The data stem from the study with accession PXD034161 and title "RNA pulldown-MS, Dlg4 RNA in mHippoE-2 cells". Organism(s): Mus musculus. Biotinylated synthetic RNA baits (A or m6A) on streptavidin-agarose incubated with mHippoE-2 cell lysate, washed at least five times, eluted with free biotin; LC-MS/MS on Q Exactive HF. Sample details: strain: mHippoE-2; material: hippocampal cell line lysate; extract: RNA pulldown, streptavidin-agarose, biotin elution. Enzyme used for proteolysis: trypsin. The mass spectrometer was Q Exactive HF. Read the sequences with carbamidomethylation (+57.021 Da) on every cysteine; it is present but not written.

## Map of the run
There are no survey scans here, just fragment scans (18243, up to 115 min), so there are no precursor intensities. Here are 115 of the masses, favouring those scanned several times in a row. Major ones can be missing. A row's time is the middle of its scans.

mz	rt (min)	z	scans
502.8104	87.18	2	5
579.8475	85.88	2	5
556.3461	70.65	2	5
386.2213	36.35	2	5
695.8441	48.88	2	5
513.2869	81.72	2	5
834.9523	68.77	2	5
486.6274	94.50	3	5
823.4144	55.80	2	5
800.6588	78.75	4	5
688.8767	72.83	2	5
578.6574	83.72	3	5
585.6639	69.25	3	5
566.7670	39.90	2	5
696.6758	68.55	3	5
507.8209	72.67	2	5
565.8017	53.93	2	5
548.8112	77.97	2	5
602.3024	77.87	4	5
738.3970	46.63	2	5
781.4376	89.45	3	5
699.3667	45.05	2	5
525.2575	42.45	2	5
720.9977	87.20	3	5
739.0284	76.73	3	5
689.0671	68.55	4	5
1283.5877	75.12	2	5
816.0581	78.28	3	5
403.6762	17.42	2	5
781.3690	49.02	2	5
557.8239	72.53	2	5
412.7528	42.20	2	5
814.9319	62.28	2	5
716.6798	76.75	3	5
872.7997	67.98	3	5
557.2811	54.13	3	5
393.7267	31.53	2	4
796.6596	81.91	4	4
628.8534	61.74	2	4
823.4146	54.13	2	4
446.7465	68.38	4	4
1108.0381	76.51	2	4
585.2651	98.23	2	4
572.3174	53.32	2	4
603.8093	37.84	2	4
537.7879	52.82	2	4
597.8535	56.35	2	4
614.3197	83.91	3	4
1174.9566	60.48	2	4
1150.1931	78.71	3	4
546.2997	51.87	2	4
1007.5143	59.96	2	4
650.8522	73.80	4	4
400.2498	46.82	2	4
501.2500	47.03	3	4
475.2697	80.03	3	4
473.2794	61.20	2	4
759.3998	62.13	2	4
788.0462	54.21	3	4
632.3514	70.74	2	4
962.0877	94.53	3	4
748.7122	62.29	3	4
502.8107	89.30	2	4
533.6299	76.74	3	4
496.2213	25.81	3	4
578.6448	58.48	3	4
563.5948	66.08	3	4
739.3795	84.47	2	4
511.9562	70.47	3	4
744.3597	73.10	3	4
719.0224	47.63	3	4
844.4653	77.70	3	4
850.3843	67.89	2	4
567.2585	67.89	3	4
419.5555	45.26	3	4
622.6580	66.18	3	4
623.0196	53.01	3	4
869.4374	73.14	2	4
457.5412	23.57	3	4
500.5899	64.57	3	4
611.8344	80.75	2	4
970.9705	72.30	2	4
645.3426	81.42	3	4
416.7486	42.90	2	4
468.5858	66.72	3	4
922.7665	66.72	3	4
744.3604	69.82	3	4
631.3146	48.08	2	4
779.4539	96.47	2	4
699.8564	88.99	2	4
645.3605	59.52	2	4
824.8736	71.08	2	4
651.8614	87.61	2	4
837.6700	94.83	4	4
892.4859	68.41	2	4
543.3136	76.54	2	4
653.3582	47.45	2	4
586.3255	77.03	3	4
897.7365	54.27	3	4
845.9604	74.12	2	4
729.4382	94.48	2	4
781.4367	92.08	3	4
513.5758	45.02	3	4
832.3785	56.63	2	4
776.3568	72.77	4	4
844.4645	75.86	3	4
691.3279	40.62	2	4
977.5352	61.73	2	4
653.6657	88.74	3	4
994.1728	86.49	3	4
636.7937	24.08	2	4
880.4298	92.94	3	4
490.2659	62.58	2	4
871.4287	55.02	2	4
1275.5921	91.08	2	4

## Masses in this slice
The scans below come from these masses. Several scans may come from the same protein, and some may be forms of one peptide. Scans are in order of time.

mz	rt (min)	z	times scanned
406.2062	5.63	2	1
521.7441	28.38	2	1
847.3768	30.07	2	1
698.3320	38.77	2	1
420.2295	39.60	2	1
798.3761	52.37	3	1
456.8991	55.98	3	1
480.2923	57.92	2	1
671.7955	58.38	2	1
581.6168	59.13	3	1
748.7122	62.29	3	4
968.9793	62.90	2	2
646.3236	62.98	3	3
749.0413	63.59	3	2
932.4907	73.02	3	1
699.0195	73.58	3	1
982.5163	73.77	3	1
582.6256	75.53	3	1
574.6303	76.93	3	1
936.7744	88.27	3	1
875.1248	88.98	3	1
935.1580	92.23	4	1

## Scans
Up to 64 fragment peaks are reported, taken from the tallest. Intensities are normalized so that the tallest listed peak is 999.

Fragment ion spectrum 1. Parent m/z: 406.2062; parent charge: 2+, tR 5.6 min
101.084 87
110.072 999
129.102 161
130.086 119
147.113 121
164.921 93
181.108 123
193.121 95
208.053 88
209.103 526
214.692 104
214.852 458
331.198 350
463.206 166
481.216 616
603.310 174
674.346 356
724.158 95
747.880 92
Peak labels:
147.113,y1
331.198,y3
603.310,y6
674.346,y7
209.103,b2
481.216,b5
129.102,y1-H2O
130.086,y1-NH3
463.206,b5-H2O
181.108,a2
110.072,imm. H
Candidates:
1) HAASNPSK (prob. 99%)
Source protein: Heterogeneous nuclear ribonucleoprotein U-like protein 1 (Hnrnpul1, Q8VDM6)

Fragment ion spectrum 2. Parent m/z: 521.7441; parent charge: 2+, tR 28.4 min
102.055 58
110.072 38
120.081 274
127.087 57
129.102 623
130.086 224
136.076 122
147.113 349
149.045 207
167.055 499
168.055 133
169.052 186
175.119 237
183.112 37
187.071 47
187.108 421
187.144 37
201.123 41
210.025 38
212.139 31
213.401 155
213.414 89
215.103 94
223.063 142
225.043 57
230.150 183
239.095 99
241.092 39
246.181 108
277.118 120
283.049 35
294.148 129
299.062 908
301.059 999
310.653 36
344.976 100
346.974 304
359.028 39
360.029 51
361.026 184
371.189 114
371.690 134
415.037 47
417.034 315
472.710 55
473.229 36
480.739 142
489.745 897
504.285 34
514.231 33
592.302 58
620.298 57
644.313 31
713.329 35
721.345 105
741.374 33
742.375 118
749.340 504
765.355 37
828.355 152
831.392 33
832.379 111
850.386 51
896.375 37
Peak labels:
147.113,y1
294.148,y2
473.229,b4
620.298,b5
310.653,b5²⁺
749.340,b6
896.375,b7
129.102,y1-H2O
130.086,y1-NH3
230.150,y2-CH4SO
277.118,y2-NH3
765.355,y6-CH4SO
832.379,b7-CH4SO
592.302,a5
721.345,a6
489.745,parent-CH4SO²⁺
102.055,imm. E
120.081,imm. F
Candidates:
1) GRVCFEM[Oxidation]K (prob. 95%)
Source protein: Heterogeneous nuclear ribonucleoprotein U-like protein 1 (Hnrnpul1, Q8VDM6)

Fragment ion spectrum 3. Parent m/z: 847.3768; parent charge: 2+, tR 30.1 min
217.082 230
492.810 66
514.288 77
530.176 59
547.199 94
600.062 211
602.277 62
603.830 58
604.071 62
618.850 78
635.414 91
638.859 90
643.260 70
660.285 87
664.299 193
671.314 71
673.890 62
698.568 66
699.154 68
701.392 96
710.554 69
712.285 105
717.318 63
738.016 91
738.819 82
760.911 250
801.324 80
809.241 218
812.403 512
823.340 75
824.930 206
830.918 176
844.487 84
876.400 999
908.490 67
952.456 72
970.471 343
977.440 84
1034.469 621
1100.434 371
Peak labels:
876.400,y8
977.440,y9
1034.469,y10
217.082,b2
547.199,b5
660.285,b6
812.403,y8-CH4SO
970.471,y10-CH4SO
530.176,b5-NH3
643.260,b6-NH3
801.324,b8-NH3
Candidates:
1) TDTDNLGTPQNTGGM[Oxidation]R (prob. 90%)
Source protein: Rac GTPase-activating protein 1 (Racgap1, Q9WVM1)

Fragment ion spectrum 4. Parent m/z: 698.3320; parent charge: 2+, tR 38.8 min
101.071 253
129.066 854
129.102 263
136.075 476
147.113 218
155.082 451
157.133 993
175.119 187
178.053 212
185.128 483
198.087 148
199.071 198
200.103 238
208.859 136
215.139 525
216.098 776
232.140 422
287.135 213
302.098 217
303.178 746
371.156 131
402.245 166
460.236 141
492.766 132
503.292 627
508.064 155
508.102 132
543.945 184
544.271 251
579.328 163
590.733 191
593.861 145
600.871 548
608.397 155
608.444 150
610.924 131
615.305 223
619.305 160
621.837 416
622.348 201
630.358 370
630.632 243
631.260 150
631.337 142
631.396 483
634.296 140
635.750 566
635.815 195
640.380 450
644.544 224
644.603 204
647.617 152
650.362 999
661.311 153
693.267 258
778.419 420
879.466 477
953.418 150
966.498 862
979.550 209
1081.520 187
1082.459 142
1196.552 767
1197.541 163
Peak labels: none made
Candidates: not identified

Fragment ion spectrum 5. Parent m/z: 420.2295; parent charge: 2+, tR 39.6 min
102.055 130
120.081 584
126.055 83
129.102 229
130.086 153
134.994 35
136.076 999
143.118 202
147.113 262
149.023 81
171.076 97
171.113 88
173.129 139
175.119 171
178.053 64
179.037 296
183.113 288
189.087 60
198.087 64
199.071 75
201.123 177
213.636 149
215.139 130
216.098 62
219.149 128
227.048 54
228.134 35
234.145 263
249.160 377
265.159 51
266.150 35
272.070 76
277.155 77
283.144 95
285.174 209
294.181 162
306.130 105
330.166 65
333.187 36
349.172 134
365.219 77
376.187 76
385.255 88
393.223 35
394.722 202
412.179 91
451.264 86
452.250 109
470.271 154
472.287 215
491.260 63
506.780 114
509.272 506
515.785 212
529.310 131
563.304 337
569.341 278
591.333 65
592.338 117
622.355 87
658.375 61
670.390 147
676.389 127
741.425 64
Peak labels:
147.113,y1
234.145,y2
349.172,y3
563.304,y5
676.389,y6
277.155,b2
129.102,y1-H2O
130.086,y1-NH3
658.375,y6-H2O
249.160,a2
330.166,TLD internal
136.076,imm. Y
Candidates:
1) YLTLDSK (prob. 98%)
Source protein: Gem (Nuclear organelle) associated protein 4 (Gemin4, Q6P6L6)

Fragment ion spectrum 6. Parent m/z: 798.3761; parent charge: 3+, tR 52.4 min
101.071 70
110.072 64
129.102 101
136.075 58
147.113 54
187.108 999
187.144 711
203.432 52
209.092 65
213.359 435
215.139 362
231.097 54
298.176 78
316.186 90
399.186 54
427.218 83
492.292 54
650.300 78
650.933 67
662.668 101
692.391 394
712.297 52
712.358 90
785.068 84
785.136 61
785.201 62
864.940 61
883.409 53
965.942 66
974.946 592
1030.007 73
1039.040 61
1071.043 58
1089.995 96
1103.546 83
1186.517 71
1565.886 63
Peak labels:
147.113,y1
1186.517,y11
974.946,y18²⁺
1089.995,y20²⁺
215.139,b2
316.186,b3
129.102,y1-H2O
965.942,y18-H2O²⁺
298.176,b3-H2O
427.218,b4-H2O
187.144,a2
187.108,SV internal
231.097,TE internal
399.186,PSVD internal
101.071,imm. Q
110.072,imm. H
Candidates:
1) TLTEPSVDLNHSEDFTSSSAQK (prob. 60%)
Source protein: Rapamycin-insensitive companion of mTOR (Rictor, Q6QI06), if the peptide is right

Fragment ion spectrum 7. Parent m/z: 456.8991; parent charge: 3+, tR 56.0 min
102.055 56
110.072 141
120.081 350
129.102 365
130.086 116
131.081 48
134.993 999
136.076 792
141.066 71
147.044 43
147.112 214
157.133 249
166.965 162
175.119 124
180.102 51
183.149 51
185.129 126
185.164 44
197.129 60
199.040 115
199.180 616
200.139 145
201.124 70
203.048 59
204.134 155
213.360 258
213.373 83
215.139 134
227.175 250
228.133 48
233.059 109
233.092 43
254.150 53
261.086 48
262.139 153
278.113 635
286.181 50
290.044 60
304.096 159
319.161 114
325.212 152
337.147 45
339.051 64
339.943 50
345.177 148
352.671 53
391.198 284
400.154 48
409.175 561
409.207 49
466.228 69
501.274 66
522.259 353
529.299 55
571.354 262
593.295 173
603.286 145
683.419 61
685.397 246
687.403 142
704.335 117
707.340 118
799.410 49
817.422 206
Peak labels:
147.112,y1
262.139,y2
409.175,y3
522.259,y4
593.295,y5
707.340,y6
278.113,b2
391.198,b3
129.102,y1-H2O
130.086,y1-NH3
345.177,y3-CH4SO
529.299,y5-CH4SO
261.086,b2-NH3
136.076,imm. Y
Candidates:
1) YNILGTNAIM[Oxidation]DK (prob. 99%)
Source protein: Heterogeneous nuclear ribonucleoprotein U-like protein 1 (Hnrnpul1, Q8VDM6)

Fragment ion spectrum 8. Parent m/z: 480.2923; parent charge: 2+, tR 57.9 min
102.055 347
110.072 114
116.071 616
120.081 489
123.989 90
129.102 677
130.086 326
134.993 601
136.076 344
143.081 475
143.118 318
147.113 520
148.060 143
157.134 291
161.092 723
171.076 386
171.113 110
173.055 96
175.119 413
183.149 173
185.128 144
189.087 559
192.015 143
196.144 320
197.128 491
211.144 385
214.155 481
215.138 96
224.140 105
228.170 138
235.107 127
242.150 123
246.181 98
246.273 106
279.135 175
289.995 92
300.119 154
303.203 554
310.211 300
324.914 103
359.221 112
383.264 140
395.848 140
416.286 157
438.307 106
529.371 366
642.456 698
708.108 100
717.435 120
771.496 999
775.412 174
Peak labels:
147.113,y1
246.181,y2
303.203,y3
416.286,y4
529.371,y5
642.456,y6
771.496,y7
189.087,b2
129.102,y1-H2O
130.086,y1-NH3
228.170,y2-H2O
171.076,b2-H2O
300.119,b3-H2O
161.092,a2
383.264,LLGV internal
102.055,imm. E
Candidates:
1) STELLLGVK (prob. 99%)
Source protein: Rapamycin-insensitive companion of mTOR (Rictor, Q6QI06)

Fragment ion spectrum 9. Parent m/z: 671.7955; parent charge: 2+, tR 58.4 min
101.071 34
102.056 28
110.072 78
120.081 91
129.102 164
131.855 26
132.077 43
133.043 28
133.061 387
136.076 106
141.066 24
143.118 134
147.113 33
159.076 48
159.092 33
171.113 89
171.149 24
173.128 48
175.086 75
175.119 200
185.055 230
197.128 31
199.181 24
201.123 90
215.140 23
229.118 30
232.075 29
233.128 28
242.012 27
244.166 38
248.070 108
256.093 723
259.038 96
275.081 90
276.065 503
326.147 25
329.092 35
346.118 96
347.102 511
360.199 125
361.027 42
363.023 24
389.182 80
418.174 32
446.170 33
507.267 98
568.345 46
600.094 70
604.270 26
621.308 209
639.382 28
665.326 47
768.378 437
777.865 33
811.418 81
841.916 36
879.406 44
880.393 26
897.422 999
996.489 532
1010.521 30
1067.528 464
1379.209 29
Peak labels:
175.119,y1
360.199,y3
507.267,y4
621.308,y5
768.378,y6
897.422,y7
996.489,y8
1067.528,y9
276.065,b2
347.102,b3
446.170,b4
879.406,y7-H2O
880.393,y7-NH3
259.038,b2-NH3
329.092,b3-H2O
248.070,a2
418.174,a4
143.118,AV-CO internal
171.113,AV internal
201.123,VE-CO internal
229.118,VE internal
232.075,CA internal
101.071,imm. Q
102.056,imm. E
120.081,imm. F
133.043,imm. C(cam)
Candidates:
1) N[Deamidated]CAVEFNFGQR (prob. 99%)
Source protein: Heterogeneous nuclear ribonucleoprotein U-like protein 1 (Hnrnpul1, Q8VDM6)

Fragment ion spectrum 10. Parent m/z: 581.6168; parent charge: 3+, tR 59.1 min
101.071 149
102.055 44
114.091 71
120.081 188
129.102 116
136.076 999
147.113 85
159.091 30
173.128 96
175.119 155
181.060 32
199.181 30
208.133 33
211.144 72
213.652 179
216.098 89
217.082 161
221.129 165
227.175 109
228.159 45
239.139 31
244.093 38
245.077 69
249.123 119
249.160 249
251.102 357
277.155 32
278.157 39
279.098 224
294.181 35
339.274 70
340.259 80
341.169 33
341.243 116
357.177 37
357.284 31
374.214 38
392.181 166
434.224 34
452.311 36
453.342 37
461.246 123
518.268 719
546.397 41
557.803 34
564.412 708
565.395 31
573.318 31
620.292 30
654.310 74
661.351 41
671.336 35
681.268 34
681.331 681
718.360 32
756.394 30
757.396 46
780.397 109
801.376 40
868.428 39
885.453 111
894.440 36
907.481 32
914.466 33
Peak labels:
175.119,y1
374.214,y3
461.246,y4
518.268,y5
681.331,y6
341.169,y6²⁺
780.397,y7
894.440,y8
279.098,b2
392.181,b3
620.292,b5
251.102,a2
199.181,IL-CO internal
216.098,TN internal
227.175,IL internal
244.093,DQ internal
249.160,YI-CO internal
277.155,YI internal
357.177,LDQ internal
101.071,imm. Q
136.076,imm. Y
Candidates:
1) N[Deamidated]YILDQTNVYGSAQR (prob. 98%)
Source protein: Heterogeneous nuclear ribonucleoprotein U-like protein 1 (Hnrnpul1, Q8VDM6)

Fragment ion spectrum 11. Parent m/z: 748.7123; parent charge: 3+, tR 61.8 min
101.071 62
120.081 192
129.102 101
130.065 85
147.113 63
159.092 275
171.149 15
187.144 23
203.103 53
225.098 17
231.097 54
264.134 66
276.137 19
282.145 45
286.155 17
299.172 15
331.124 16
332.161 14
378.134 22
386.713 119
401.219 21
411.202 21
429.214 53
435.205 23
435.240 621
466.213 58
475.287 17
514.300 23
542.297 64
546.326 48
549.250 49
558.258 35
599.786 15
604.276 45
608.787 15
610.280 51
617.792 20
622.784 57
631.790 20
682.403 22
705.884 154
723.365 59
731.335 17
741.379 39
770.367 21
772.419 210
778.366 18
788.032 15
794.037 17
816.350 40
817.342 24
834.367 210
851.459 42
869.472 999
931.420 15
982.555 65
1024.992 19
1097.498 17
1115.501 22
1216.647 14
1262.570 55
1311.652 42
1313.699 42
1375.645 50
Peak labels:
147.113,y1
475.287,y4
546.326,y5
772.419,y7
386.713,y7²⁺
869.472,y8
435.240,y8²⁺
982.555,y9
1216.647,y11
1313.699,y12
705.884,y13²⁺
231.097,b2
378.134,b3
834.367,b7
931.420,b8
466.213,b8²⁺
1115.501,b10
558.258,b10²⁺
1262.570,b11
631.790,b11²⁺
1375.645,b12
129.102,y1-H2O
851.459,y8-H2O
770.367,b7-CH4SO
816.350,b7-H2O
817.342,b7-NH3
1097.498,b10-H2O
549.250,b10-H2O²⁺
622.784,b11-H2O²⁺
1311.652,b12-CH4SO
203.103,a2
264.134,PPS-H2O internal
276.137,M[Oxidation]K internal
282.145,PPS internal
332.161,PSF internal
429.214,PPSF internal
542.297,PPSFL internal
610.280,PPEASQ internal
101.071,imm. Q
120.081,imm. F
Candidates:
1) TEM[Oxidation]KQEAPPSFLPPEASQLK (prob. 99%)
Source protein: Heterogeneous nuclear ribonucleoprotein U-like protein 1 (Hnrnpul1, Q8VDM6)

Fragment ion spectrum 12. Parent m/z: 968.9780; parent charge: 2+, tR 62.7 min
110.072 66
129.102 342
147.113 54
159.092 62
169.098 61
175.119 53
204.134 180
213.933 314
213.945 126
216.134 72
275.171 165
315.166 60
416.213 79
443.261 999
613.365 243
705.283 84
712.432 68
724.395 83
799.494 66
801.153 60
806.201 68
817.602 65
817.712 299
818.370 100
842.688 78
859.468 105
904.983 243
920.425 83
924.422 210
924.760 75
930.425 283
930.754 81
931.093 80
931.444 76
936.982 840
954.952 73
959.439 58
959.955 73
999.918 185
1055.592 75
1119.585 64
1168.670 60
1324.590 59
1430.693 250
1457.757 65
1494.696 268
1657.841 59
Peak labels:
147.113,y1
204.134,y2
275.171,y3
443.261,y5
613.365,y7
712.432,y8
859.468,y9
1119.585,y11
216.134,b2
416.213,b4
705.283,b6
818.370,b7
931.444,b8
1324.590,b11
1494.696,b13
129.102,y1-H2O
1055.592,y11-CH4SO
1168.670,y12-CH4SO
1430.693,b13-CH4SO
936.982,parent-CH4SO²⁺
Candidates:
1) SKAECEILM[Oxidation]M[Oxidation]VGLPAAGK (prob. 99%)
Source protein: Heterogeneous nuclear ribonucleoprotein U-like protein 1 (Hnrnpul1, Q8VDM6)

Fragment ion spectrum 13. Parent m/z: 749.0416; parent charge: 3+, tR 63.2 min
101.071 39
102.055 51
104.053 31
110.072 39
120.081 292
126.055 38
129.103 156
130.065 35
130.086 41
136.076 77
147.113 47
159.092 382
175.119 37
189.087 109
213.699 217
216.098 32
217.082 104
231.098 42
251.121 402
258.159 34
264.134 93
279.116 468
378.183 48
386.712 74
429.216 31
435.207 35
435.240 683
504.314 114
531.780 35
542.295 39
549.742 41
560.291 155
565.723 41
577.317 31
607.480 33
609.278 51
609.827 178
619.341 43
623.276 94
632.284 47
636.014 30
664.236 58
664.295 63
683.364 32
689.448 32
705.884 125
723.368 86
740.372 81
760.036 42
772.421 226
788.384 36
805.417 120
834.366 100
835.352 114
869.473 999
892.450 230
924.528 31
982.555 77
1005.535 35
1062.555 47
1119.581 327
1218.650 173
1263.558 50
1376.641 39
Compared with scan 11, the neutral mass is about 0.99 Da heavier. The peaks in common include scan 11's b2, y1, y7, y7²⁺, y8, y8²⁺, y9 and y13²⁺. Moved by the same mass, divided by the ion's charge: scan 11's b7 to 835.352, b11 to 1263.558, b11²⁺ to 632.284, b12 to 1376.641.
Peak labels:
147.113,y1
772.421,y7
386.712,y7²⁺
869.473,y8
435.240,y8²⁺
982.555,y9
705.884,y13²⁺
231.098,b2
835.352,b7
1263.558,b11
632.284,b11²⁺
1376.641,b12
129.103,y1-H2O
130.086,y1-NH3
549.742,b10-H2O²⁺
623.276,b11-H2O²⁺
429.216,PPSF internal
542.295,PPSFL internal
101.071,imm. Q
102.055,imm. E
104.053,imm. M
120.081,imm. F
Candidates:
1) TEM[Oxidation]KQ[Deamidated]EAPPSFLPPEASQLK (prob. 85%)
Source protein: Heterogeneous nuclear ribonucleoprotein U-like protein 1 (Hnrnpul1, Q8VDM6)

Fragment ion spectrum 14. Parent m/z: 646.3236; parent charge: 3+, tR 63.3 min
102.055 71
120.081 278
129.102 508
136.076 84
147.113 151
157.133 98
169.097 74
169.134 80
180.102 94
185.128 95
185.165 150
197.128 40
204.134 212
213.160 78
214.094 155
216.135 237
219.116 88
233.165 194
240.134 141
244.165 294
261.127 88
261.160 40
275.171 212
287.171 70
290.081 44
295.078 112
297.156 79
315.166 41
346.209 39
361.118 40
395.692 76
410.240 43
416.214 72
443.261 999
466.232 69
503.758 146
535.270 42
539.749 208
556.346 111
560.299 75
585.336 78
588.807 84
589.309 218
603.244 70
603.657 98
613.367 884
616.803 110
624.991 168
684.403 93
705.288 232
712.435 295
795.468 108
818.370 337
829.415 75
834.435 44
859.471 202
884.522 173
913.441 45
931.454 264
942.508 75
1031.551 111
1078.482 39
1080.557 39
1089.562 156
The same neutral mass as scan 12, in a different charge state. The peaks in common include scan 12's b8, y1, y2, y3, y5, y7, y8 and y9.
Peak labels:
147.113,y1
204.134,y2
275.171,y3
346.209,y4
443.261,y5
556.346,y6
613.367,y7
712.435,y8
859.471,y9
503.758,y10²⁺
560.299,y11²⁺
216.135,b2
287.171,b3
416.214,b4
705.288,b6
818.370,b7
931.454,b8
466.232,b8²⁺
1078.482,b9
539.749,b9²⁺
129.102,y1-H2O
795.468,y9-CH4SO
942.508,y10-CH4SO
913.441,b8-H2O
624.991,parent-CH4SO³⁺
169.097,PA internal
240.134,PAA internal
261.127,LM[Oxidation] internal
290.081,EC internal
295.078,M[Oxidation]M[Oxidation] internal
297.156,PAAG internal
361.118,AEC internal
102.055,imm. E
Candidates:
1) SKAECEILM[Oxidation]M[Oxidation]VGLPAAGK (prob. 99%)
Source protein: Heterogeneous nuclear ribonucleoprotein U-like protein 1 (Hnrnpul1, Q8VDM6)

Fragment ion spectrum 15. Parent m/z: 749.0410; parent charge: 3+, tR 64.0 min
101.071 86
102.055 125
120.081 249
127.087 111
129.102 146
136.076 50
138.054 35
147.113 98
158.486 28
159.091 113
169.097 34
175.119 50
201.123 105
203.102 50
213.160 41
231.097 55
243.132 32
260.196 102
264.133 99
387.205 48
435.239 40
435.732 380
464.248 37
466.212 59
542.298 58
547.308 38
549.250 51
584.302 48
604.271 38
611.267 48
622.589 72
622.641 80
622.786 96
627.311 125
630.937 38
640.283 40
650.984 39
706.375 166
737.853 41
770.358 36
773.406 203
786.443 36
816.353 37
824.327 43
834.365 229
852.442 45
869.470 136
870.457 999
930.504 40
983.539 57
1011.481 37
Relative to scan 11, the neutral mass is about 0.99 Da heavier. Recurring here: scan 11's b2, b7, b8²⁺ and y1. Moved by the same mass, divided by the ion's charge: scan 11's y5 to 547.308, y7 to 773.406, y7²⁺ to 387.205, y8 to 870.457, y8²⁺ to 435.732.
Peak labels:
147.113,y1
260.196,y2
547.308,y5
773.406,y7
387.205,y7²⁺
870.457,y8
435.732,y8²⁺
983.539,y9
706.375,y13²⁺
231.097,b2
834.365,b7
466.212,b8²⁺
129.102,y1-H2O
852.442,y8-H2O
816.353,b7-H2O
549.250,b10-H2O²⁺
622.786,b11-H2O²⁺
203.102,a2
169.097,AP internal
243.132,Q[Deamidated]L internal
542.298,PPSFL internal
611.267,PPEASQ[Deamidated] internal
101.071,imm. Q
102.055,imm. E
120.081,imm. F
Candidates:
1) TEM[Oxidation]KQEAPPSFLPPEASQ[Deamidated]LK (prob. 85%)
Source protein: Heterogeneous nuclear ribonucleoprotein U-like protein 1 (Hnrnpul1, Q8VDM6)

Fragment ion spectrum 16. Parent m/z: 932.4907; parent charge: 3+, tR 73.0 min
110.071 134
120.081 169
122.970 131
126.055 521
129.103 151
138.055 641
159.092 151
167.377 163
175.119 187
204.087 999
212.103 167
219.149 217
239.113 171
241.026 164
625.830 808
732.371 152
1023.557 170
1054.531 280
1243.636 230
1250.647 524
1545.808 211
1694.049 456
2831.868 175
Peak labels:
175.119,y1
1054.531,y8
1250.647,y10
625.830,y10²⁺
1023.557,b10
1545.808,b15
219.149,a2
110.071,imm. H
120.081,imm. F
Candidates:
1) VFGPTIVAHTVPNPDPVTM[Oxidation]FQDIKR (prob. 60%)
Source protein: Rac GTPase-activating protein 1 (Racgap1, Q9WVM1), if the peptide is right

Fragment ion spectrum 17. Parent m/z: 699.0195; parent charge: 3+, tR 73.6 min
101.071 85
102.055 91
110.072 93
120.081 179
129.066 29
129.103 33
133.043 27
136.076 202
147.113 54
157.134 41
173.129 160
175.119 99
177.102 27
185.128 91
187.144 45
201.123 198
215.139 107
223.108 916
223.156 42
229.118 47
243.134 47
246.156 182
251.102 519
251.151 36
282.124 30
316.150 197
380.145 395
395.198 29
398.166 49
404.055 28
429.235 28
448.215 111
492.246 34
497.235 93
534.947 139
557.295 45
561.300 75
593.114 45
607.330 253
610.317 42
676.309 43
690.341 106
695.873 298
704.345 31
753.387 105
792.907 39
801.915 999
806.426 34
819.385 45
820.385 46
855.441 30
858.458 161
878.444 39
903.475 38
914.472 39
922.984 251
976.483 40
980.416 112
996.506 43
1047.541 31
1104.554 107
Peak labels:
175.119,y1
607.330,y4
695.873,y12²⁺
753.387,y13²⁺
801.915,y14²⁺
858.458,y15²⁺
922.984,y16²⁺
251.102,b2
380.145,b3
704.345,y5-H2O
976.483,y8-NH3
792.907,y14-H2O²⁺
914.472,y16-NH3²⁺
223.108,a2
187.144,IT-CO internal
215.139,IT internal
243.134,EL internal
398.166,PDGQ internal
497.235,PDGQV internal
610.317,PDGQVI internal
101.071,imm. Q
102.055,imm. E
120.081,imm. F
136.076,imm. Y
Candidates:
1) SYELPDGQVITIGN[Deamidated]ERFR (prob. 85%)
Source protein: Actin, cytoplasmic 2 (Actg1, P63260) (or a close relative)

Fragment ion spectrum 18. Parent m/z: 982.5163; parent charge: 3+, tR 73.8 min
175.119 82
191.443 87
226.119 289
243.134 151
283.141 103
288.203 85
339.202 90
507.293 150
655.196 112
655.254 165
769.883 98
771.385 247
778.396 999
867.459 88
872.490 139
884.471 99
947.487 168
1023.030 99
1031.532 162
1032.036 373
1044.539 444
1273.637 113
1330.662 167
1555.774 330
Peak labels:
175.119,y1
288.203,y2
872.490,y7
1044.539,y9
1273.637,y12
1330.662,y13
1555.774,y15
778.396,y15²⁺
947.487,y19²⁺
1031.532,y21²⁺
243.134,b2
771.385,b7
884.471,b8
769.883,y15-NH3²⁺
1023.030,y21-NH3²⁺
226.119,PQ internal
283.141,PQG internal
339.202,APLG internal
507.293,PAPLGA internal
1032.036,y21²⁺ 13C
Candidates:
1) EILSQEALPAPLGAPQGGTAGDTQQQVLR (prob. 90%)
Source protein: Kinesin light chain 3 (Klc3, Q91W40)

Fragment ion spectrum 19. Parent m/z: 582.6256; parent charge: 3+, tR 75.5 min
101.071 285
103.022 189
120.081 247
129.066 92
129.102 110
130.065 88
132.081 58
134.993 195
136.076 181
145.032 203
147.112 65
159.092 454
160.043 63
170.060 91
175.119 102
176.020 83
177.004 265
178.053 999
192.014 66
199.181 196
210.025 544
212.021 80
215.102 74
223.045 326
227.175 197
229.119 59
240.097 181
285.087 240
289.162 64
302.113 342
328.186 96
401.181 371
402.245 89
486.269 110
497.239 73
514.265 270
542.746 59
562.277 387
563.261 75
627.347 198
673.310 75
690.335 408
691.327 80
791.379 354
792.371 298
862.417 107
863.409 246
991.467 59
Peak labels:
175.119,y1
289.162,y2
402.245,y3
562.277,y4
690.335,y5
791.379,y6
862.417,y7
991.467,y8
302.113,b2
401.181,b3
514.265,b4
627.347,b5
673.310,y5-NH3
486.269,a4
328.186,DVL internal
101.071,imm. Q
159.092,imm. W
Candidates:
1) WDVLIQQ[Deamidated]ATQCLNR (prob. 70%)
2) WDVLIQQATQ[Deamidated]CLNR (prob. 10%)
3) WDVLIQ[Deamidated]QATQCLNR (prob. 10%)
The peaks do not settle the modification site.
Source protein: Heterogeneous nuclear ribonucleoprotein U-like protein 1 (Hnrnpul1, Q8VDM6)

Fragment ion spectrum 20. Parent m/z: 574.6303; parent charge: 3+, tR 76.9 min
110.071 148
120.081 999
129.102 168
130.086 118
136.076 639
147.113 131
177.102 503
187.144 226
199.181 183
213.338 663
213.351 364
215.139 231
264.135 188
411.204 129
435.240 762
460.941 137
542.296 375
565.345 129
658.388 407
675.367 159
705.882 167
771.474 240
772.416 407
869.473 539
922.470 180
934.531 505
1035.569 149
Relative to scan 11, this peptide measures about 522.25 Da lighter. The peaks in common include that scan's y1, y7, y8, y8²⁺ and y13²⁺.
Peak labels:
147.113,y1
675.367,y6
772.416,y7
869.473,y8
435.240,y8²⁺
705.882,y13²⁺
129.102,y1-H2O
130.086,y1-NH3
542.296,PPSFL internal
120.081,imm. F
Candidates:
1) [Gln->pyro-Glu]-QEAPPSFLPPEASQLK (prob. 90%)
Source protein: Heterogeneous nuclear ribonucleoprotein U-like protein 1 (Hnrnpul1, Q8VDM6)

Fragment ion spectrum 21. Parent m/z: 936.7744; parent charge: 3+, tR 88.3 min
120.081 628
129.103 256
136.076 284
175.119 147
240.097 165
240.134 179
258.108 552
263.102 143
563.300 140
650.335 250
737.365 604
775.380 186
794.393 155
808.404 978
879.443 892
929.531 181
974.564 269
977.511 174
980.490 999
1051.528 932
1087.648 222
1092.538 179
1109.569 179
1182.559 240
Peak labels: none made
Candidates: no confident match
Seems to contain ions of: EKLCYVALDFEQEMATAASSSSLEK (3+, m/z 936.44): y5 563.300, y6 650.335, y7 737.365, y8 808.404, y9 879.443, b8 977.511, y10 980.490, y11 1051.528, b9 1092.538, y12 1182.559

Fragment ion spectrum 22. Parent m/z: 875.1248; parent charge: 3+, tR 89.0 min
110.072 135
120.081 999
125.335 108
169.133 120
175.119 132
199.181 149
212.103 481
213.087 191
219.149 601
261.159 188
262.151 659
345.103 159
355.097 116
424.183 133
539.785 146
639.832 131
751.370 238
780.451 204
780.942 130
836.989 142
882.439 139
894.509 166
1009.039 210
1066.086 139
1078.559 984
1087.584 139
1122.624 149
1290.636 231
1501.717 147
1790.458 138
Peak labels:
882.439,y7
1078.559,y9
539.785,y9²⁺
1290.636,y11
1501.717,y13
751.370,y13²⁺
1122.624,b11
219.149,a2
212.103,PN internal
213.087,PD internal
424.183,PNPD internal
110.072,imm. H
120.081,imm. F
Candidates:
1) VFGPTIVAHTVPNPDPVTMFQDIK (prob. 60%)
Source protein: Rac GTPase-activating protein 1 (Racgap1, Q9WVM1), if the peptide is right

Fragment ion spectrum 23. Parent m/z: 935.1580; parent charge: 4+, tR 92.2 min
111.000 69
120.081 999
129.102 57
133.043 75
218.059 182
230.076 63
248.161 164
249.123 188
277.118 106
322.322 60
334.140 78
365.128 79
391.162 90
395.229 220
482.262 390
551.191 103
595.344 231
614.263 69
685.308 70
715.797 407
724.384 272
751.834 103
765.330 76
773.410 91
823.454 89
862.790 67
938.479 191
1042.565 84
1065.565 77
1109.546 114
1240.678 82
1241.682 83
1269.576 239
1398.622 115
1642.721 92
Peak labels:
248.161,y2
395.229,y3
482.262,y4
595.344,y5
724.384,y6
823.454,y7
938.479,y8
1109.546,y10
1269.576,y11
1398.622,y12
277.118,b2
391.162,b3
715.797,b12²⁺
765.330,b13²⁺
1642.721,b14
129.102,y1-H2O
249.123,a2
218.059,GC internal
230.076,ND internal
334.140,FAD internal
365.128,GCF internal
120.081,imm. F
133.043,imm. C(cam)
Candidates:
1) FENYGDKFAENDVIGCFADFECGNDVELSFTK (prob. 90%)
Source protein: Heterogeneous nuclear ribonucleoprotein U-like protein 1 (Hnrnpul1, Q8VDM6)

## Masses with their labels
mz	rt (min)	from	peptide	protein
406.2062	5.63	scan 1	HAASNPSK	Hnrnpul1
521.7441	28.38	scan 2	GRVCFEM[Oxidation]K	Hnrnpul1
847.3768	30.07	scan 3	TDTDNLGTPQNTGGM[Oxidation]R	Racgap1
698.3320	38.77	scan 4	not assigned	-
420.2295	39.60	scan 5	YLTLDSK	Gemin4
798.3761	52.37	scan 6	TLTEPSVDLNHSEDFTSSSAQK (uncertain)	Rictor, if the peptide is right
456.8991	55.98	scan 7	YNILGTNAIM[Oxidation]DK	Hnrnpul1
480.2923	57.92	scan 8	STELLLGVK	Rictor
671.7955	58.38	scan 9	N[Deamidated]CAVEFNFGQR	Hnrnpul1
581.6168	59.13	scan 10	N[Deamidated]YILDQTNVYGSAQR	Hnrnpul1
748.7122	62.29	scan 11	TEM[Oxidation]KQEAPPSFLPPEASQLK	Hnrnpul1
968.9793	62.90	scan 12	SKAECEILM[Oxidation]M[Oxidation]VGLPAAGK	Hnrnpul1
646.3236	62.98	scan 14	SKAECEILM[Oxidation]M[Oxidation]VGLPAAGK	Hnrnpul1
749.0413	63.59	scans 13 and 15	TEM[Oxidation]KQEAPPSFLPPEASQ[Deamidated]LK	Hnrnpul1
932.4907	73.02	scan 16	VFGPTIVAHTVPNPDPVTM[Oxidation]FQDIKR (uncertain)	Racgap1, if the peptide is right
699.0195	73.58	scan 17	SYELPDGQVITIGN[Deamidated]ERFR	Actg1 (or a close relative)
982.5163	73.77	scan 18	EILSQEALPAPLGAPQGGTAGDTQQQVLR	Klc3
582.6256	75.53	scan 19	WDVLIQQ[Deamidated]ATQCLNR (site uncertain)	Hnrnpul1
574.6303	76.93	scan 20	[Gln->pyro-Glu]-QEAPPSFLPPEASQLK	Hnrnpul1
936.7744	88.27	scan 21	not assigned	-
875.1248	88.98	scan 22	VFGPTIVAHTVPNPDPVTMFQDIK (uncertain)	Racgap1, if the peptide is right
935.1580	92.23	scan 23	FENYGDKFAENDVIGCFADFECGNDVELSFTK	Hnrnpul1

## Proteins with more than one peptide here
- Scans 1, 2, 7, 9, 10, 11, 12, 13, 14, 15, 19, 20 and 23: 10 peptides of Heterogeneous nuclear ribonucleoprotein U-like protein 1 (Hnrnpul1, Q8VDM6). These scans cover residues 144-163, 256-263, 317-348, 377-387, 418-435, 442-449, 451-462, 478-491 and 502-516 of its 859 residues.